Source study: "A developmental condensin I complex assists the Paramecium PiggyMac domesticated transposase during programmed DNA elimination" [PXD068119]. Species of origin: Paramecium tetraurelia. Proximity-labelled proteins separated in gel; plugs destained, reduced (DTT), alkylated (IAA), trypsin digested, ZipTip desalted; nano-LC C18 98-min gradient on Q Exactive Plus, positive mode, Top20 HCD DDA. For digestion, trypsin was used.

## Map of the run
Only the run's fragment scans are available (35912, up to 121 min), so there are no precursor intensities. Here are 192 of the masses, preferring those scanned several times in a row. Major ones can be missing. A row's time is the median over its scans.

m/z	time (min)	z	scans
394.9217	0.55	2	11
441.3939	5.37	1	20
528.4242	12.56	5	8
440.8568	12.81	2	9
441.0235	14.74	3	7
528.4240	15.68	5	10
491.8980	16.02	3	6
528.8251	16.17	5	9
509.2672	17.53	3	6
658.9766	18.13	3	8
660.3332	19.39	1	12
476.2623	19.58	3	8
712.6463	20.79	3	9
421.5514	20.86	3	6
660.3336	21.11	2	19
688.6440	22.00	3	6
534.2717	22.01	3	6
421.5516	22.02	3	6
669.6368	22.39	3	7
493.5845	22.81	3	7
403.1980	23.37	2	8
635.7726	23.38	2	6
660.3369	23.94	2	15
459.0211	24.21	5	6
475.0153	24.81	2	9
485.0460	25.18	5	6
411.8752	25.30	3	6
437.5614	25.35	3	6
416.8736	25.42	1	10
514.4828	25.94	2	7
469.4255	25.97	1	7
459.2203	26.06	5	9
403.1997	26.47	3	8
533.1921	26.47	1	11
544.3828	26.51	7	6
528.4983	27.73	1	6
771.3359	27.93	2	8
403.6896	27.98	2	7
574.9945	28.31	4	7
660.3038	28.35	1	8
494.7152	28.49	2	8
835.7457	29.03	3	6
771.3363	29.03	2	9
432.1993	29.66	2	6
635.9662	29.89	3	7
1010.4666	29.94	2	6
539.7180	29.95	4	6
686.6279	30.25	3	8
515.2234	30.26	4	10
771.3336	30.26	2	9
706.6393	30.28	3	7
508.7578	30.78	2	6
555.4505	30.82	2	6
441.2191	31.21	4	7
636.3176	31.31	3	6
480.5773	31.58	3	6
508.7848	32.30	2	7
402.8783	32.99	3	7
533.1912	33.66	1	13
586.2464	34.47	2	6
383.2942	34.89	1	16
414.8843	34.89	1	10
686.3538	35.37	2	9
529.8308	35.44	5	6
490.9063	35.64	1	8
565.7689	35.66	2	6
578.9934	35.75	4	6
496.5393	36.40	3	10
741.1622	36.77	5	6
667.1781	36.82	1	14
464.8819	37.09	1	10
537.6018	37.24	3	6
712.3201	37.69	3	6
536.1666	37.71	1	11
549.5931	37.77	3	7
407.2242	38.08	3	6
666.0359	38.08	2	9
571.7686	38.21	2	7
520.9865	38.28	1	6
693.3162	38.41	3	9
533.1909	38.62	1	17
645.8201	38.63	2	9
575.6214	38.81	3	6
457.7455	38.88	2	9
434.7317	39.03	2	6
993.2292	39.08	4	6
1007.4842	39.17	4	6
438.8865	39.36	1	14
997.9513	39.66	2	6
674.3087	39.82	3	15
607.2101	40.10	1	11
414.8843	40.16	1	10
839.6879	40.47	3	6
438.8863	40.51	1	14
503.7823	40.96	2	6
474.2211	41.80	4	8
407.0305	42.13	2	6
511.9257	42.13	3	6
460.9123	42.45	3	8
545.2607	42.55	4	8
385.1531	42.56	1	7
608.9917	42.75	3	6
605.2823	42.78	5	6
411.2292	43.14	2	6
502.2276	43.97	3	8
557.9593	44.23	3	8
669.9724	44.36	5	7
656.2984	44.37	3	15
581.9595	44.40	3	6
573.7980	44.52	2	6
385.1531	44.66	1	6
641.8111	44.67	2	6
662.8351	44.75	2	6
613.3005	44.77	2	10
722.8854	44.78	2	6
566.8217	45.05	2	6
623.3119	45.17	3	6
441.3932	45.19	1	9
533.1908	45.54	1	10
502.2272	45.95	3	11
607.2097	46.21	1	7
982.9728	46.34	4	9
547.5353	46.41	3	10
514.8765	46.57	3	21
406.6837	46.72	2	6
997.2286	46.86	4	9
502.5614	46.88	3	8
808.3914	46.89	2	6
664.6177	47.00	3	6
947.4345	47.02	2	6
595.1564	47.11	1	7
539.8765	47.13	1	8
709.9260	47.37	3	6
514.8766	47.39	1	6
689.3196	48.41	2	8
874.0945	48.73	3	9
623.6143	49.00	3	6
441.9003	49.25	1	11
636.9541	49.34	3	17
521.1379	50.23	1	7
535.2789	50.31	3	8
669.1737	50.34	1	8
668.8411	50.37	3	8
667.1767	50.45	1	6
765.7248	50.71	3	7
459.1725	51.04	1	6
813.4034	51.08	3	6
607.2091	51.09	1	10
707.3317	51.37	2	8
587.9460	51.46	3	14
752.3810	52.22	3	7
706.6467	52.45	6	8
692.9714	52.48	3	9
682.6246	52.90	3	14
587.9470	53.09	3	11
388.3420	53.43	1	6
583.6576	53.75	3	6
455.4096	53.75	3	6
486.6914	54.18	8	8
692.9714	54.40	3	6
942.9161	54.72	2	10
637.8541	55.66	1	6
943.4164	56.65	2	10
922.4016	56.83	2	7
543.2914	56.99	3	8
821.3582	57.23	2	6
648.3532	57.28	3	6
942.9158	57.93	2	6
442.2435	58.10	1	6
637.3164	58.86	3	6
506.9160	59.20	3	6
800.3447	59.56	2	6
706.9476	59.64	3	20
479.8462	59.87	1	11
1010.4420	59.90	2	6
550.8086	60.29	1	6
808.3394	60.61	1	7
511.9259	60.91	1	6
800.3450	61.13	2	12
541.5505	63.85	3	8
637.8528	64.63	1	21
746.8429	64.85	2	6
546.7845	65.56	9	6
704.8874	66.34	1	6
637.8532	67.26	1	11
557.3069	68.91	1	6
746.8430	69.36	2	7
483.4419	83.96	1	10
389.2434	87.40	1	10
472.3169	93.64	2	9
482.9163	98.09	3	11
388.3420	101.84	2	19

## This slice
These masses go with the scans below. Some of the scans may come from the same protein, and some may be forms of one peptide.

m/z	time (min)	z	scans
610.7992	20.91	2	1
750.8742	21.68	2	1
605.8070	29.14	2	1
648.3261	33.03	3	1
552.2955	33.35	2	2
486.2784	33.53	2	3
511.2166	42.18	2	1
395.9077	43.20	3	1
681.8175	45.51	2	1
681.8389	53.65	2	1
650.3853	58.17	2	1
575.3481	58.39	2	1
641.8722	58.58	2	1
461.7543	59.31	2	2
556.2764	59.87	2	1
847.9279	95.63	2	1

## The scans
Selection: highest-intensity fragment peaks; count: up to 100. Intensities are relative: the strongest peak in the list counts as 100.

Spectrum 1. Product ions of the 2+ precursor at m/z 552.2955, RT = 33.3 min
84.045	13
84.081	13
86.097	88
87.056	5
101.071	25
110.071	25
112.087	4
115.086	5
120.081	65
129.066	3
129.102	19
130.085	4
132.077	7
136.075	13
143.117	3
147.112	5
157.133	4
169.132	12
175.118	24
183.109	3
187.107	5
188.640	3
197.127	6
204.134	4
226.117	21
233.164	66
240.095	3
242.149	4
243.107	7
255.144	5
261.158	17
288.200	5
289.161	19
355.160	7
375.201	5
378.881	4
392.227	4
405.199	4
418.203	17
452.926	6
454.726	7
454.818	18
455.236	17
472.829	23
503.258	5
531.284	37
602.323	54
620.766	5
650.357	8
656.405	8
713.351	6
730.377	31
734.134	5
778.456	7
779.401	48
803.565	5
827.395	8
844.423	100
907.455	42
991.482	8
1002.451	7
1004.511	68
Putative peptide: VPQESQFIR
Confidence: confident
Next best: none
Peak annotations: 175.118 y1, 288.200 y2, 650.357 y5, 779.401 y6, 907.455 y7, 1004.511 y8, 197.127 b2, 169.132 a2, 355.160 int PQE, 84.045 imm E-H2O, 86.097 imm L/I, 101.071 imm Q, 112.087 imm R-NH3, 120.081 imm F

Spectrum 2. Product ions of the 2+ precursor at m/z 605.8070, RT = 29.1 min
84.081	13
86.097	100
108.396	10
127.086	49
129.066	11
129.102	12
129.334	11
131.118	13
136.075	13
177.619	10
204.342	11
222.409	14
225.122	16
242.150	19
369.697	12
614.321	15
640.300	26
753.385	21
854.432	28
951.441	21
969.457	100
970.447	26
Putative peptide: IQDTITSYNR
Confidence: fairly confident
Next best: none
Peak annotations: 640.300 y5, 753.385 y6, 854.432 y7, 969.457 y8, 242.150 b2, 951.441 y8-H2O, 225.122 b2-NH3, 86.097 imm L/I, 136.075 imm Y

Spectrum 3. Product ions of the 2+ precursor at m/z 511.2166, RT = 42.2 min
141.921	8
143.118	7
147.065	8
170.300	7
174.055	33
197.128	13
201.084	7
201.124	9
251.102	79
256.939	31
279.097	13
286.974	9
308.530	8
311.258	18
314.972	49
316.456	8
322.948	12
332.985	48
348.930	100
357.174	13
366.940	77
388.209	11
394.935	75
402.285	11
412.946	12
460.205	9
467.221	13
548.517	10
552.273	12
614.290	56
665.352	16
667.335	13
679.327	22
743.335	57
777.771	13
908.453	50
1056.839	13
Putative peptide: DYEFYER
Confidence: tentative
Next best: none
Peak annotations: 467.221 y3, 614.290 y4, 743.335 y5, 279.097 b2, 251.102 a2

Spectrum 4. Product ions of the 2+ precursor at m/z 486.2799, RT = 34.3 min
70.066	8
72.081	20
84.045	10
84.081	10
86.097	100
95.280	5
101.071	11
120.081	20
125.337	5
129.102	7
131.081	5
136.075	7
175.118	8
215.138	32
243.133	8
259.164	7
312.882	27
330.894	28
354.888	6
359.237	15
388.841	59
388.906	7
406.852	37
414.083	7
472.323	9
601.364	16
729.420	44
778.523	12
Putative peptide: LEQEIALR
Confidence: tentative
Next best: LEQEIAIR, doubtful
These differ only by I and L, which have the same mass.
Peak annotations (top candidate): 175.118 y1, 359.237 y3, 472.323 y4, 601.364 y5, 729.420 y6, 243.133 b2, 215.138 a2, 84.045 imm E-H2O, 86.097 imm L/I, 101.071 imm Q

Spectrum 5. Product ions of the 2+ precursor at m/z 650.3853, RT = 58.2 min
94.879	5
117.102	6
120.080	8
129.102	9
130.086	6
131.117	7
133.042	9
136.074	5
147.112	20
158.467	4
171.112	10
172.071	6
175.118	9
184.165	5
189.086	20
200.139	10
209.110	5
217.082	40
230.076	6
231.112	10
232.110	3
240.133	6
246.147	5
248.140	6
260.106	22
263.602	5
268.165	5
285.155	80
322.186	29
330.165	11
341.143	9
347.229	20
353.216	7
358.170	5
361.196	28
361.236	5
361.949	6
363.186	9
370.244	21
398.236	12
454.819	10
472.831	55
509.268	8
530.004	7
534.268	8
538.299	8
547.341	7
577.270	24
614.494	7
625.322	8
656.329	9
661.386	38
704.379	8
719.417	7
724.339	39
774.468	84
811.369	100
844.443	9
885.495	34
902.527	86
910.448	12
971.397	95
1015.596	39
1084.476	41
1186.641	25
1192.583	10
Putative peptide: IGNLQLNSLSIK
Confidence: confident
Next best: none
Peak annotations: 147.112 y1, 347.229 y3, 547.341 y5, 661.386 y6, 774.468 y7, 902.527 y8, 171.112 b2, 285.155 b3, 398.236 b4, 129.102 y1-H2O, 130.086 y1-NH3, 322.186 y6-H2O++, 885.495 y8-NH3, 509.268 b5-NH3, 370.244 a4

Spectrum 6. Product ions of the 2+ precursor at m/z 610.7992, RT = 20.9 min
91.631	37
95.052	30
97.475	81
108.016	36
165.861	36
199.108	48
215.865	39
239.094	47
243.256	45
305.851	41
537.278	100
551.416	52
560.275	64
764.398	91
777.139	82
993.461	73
Putative peptide: TPEEQVAYQR
Confidence: fairly confident
Next best: none
Peak annotations: 537.278 y4, 764.398 y6, 560.275 y9++, 199.108 b2

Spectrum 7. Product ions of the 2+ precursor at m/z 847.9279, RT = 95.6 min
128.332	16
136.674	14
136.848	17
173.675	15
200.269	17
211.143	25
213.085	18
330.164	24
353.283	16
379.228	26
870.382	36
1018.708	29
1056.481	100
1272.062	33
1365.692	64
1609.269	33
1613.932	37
Putative peptide: (+42.01)-TSVPLVSVFSADDSTK
Confidence: tentative
Next best: none
Peak annotations: 870.382 y8, 1056.481 y10, 1365.692 y13, 330.164 b3, 213.085 b2-H2O, 211.143 int PL

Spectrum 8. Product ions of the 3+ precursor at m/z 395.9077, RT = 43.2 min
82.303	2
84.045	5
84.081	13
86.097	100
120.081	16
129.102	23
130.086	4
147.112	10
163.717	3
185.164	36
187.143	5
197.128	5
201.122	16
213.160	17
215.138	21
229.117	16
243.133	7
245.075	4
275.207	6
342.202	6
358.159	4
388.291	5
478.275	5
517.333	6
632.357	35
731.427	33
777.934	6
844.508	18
Putative peptide: IVELVDELKK
Confidence: confident
Next best: none
Peak annotations: 147.112 y1, 275.207 y2, 388.291 y3, 517.333 y4, 632.357 y5, 731.427 y6, 844.508 y7, 213.160 b2, 342.202 b3, 129.102 y1-H2O, 130.086 y1-NH3, 478.275 y8-H2O++, 185.164 a2, 201.122 int VE-CO, 215.138 int EL-CO, 229.117 int VE, 243.133 int EL, 245.075 int DE, 358.159 int DEL, 84.045 imm E-H2O, 84.081 imm K-NH3, 86.097 imm L/I

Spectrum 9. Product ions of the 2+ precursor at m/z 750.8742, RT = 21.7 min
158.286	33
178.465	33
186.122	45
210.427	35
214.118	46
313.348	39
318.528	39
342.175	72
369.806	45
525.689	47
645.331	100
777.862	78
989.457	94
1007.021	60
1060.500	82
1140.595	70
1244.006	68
Putative peptide: NVQVAADSAPGSQTR
Confidence: fairly confident
Next best: none
Peak annotations: 645.331 y6, 989.457 y10, 1060.500 y11, 214.118 b2, 342.175 b3, 186.122 a2

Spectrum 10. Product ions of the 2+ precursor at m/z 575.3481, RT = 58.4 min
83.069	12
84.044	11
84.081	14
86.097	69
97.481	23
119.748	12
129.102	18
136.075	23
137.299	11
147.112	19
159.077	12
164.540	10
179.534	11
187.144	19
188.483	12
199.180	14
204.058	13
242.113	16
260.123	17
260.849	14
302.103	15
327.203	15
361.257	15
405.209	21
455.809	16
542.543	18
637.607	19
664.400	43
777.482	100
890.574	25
Putative peptide: TGTLIAAYVIK
Confidence: confident
Next best: none
Peak annotations: 147.112 y1, 664.400 y6, 777.482 y7, 890.574 y8, 159.077 b2, 260.123 b3, 129.102 y1-H2O, 242.113 b3-H2O, 405.209 int AAYV, 84.081 imm K-NH3, 86.097 imm L/I, 136.075 imm Y

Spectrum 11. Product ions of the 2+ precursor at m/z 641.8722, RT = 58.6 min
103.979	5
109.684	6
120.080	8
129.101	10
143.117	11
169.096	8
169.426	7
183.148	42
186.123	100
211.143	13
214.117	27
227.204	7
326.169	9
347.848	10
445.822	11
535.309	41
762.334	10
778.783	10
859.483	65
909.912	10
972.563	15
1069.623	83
Putative peptide: NVPIDLNGTVLK
Confidence: fairly confident
Next best: none
Peak annotations: 859.483 y8, 972.563 y9, 1069.623 y10, 535.309 y10++, 214.117 b2, 129.101 y1-H2O, 186.123 a2, 183.148 int PI-CO, 211.143 int PI, 326.169 int PID

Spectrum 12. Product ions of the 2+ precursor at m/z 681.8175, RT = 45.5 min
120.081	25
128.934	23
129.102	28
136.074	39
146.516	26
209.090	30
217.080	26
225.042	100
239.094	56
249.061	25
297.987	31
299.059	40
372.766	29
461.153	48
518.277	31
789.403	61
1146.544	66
Putative peptide: SEDEIAAELEEK
Confidence: fairly confident
Next best: none
Peak annotations: 518.277 y4, 789.403 y7, 1146.544 y10, 217.080 b2, 461.153 b4, 129.102 y1-H2O

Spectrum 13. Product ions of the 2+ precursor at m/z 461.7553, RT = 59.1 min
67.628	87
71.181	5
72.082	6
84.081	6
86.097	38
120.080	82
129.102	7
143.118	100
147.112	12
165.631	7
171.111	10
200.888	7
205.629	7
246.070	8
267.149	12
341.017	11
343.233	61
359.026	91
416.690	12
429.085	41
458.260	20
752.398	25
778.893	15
Putative peptide: GIFFDPVK
Confidence: leaning
Next best: none
Peak annotations: 147.112 y1, 343.233 y3, 458.260 y4, 752.398 y6, 171.111 b2, 129.102 y1-H2O, 143.118 a2, 72.082 imm V, 84.081 imm K-NH3, 86.097 imm L/I, 120.080 imm F

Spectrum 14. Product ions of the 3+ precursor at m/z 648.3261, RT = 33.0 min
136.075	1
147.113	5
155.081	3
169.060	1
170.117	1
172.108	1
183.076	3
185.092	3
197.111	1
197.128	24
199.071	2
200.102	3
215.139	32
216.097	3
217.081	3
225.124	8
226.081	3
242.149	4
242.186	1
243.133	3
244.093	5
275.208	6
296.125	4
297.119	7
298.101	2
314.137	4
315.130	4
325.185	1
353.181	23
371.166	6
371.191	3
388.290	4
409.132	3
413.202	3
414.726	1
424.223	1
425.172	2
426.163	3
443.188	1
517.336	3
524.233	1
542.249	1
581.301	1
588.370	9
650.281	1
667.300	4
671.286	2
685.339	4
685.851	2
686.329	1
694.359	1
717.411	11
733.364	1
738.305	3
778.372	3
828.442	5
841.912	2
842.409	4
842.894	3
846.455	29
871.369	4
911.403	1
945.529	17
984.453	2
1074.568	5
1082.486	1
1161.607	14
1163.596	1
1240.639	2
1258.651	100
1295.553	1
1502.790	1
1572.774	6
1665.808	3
Putative peptide: EIQANEPSEVEEAEIKK
Confidence: confident
Next best: none
Peak annotations: 147.113 y1, 275.208 y2, 388.290 y3, 517.336 y4, 588.370 y5, 717.411 y6, 846.455 y7, 945.529 y8, 1074.568 y9, 1161.607 y10, 581.301 y10++, 1258.651 y11, 694.359 y12++, 1572.774 y14, 243.133 b2, 371.191 b3, 828.442 y7-H2O, 414.726 y7-H2O++, 1240.639 y11-H2O, 685.339 y12-H2O++, 778.372 y14-NH3++, 841.912 y15-H2O++, 842.409 y15-NH3++, 225.124 b2-H2O, 353.181 b3-H2O, 424.223 b4-H2O, 667.300 b6-H2O, 215.139 a2, 172.108 int QA-CO, 185.092 int PS, 199.071 int SE-H2O, 200.102 int QA, 216.097 int NE-CO, 217.081 int SE, 226.081 int NE-H2O, 242.149 int IQ, 242.186 int IK, 244.093 int NE, 296.125 int EPS-H2O, 297.119 int ANE-H2O, 314.137 int EPS, 315.130 int ANE, 413.202 int PSEV, 443.188 int QANE, 542.249 int PSEVE, 671.286 int PSEVEE

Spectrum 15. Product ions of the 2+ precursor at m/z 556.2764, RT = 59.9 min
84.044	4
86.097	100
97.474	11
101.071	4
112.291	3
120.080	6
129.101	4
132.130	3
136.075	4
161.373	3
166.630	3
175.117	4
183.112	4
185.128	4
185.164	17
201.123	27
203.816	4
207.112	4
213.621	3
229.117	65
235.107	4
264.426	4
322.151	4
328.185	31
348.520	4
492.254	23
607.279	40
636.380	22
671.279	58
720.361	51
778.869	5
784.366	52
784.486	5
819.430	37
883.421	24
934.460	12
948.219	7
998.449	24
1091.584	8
Putative peptide: IDVLDSFM(+15.99)R
Confidence: confident
Next best: none
Peak annotations: 175.117 y1, 322.151 y2, 671.279 y5, 784.366 y6, 883.421 y7, 998.449 y8, 229.117 b2, 328.185 b3, 492.254 y4-CH4SO, 607.279 y5-CH4SO, 720.361 y6-CH4SO, 819.430 y7-CH4SO, 934.460 y8-CH4SO, 201.123 a2, 207.112 int SF-CO, 235.107 int SF, 86.097 imm L/I, 120.080 imm F

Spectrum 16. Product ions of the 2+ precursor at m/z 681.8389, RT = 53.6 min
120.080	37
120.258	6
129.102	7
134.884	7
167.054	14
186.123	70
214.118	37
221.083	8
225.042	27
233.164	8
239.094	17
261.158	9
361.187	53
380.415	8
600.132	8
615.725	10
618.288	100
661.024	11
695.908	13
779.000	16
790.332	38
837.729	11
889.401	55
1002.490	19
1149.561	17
Putative peptide: NVFIVGDPDC(+57.02)VK
Confidence: fairly confident
Next best: none
Peak annotations: 618.288 y5, 790.332 y7, 889.401 y8, 1002.490 y9, 1149.561 y10, 214.118 b2, 361.187 b3, 129.102 y1-H2O, 186.123 a2, 233.164 int FI-CO, 261.158 int FI, 120.080 imm F

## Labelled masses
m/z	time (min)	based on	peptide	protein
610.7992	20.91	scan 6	TPEEQVAYQR	K Homology domain-containing protein (A0CRV2)
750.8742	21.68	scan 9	NVQVAADSAPGSQTR	K Homology domain-containing protein (A0CRV2)
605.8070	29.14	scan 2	IQDTITSYNR	a variant or close relative of SF-assemblin (A0DYS6)
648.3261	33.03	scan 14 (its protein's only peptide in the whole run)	EIQANEPSEVEEAEIKK	ADF-H domain-containing protein (A0CBB1) (rests on one peptide)
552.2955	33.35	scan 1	VPQESQFIR	PX domain-containing protein (A0BDE4)
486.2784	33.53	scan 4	LEQEIALR (I or L uncertain)	SF-assemblin (A0DYS6)
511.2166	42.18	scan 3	DYEFYER (uncertain)	protein-tyrosine-phosphatase (A0BMY7), if the peptide is right
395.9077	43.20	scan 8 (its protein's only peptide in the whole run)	IVELVDELKK	HIT domain-containing protein (A0BGV9) (rests on one peptide)
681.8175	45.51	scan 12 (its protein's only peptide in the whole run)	SEDEIAAELEEK	RNA helicase (A0E037) (rests on one peptide)
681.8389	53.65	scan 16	NVFIVGDPDC(+57.02)VK	K Homology domain-containing protein (A0CRV2)
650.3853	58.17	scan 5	IGNLQLNSLSIK	CAP-Gly domain-containing protein (A0EB06)
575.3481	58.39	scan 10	TGTLIAAYVIK	protein-tyrosine-phosphatase (A0BMY7)
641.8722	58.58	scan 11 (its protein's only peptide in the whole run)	NVPIDLNGTVLK	Ubiquitin carboxyl-terminal hydrolase (A0ECD1) (rests on one peptide)
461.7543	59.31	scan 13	GIFFDPVK (uncertain)	PX domain-containing protein (A0BDE4), if the peptide is right
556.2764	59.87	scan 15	IDVLDSFM(+15.99)R	tRNA (adenine(58)-N(1))-methyltransferase non-catalytic subunit TRM6 (A0CWC0)
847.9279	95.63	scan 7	(+42.01)-TSVPLVSVFSADDSTK (uncertain)	Large ribosomal subunit protein uL4 (Q3SEA6), if the peptide is right

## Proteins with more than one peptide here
- Scans 2 and 4: 2 peptides of SF-assemblin (GSPATT00003161001, A0DYS6) or of its close relatives.
- Scans 6, 9 and 16: 3 peptides of K Homology domain-containing protein (GSPATT00009834001, A0CRV2). These scans cover residues 292-318 and 464-473 of its 507 residues.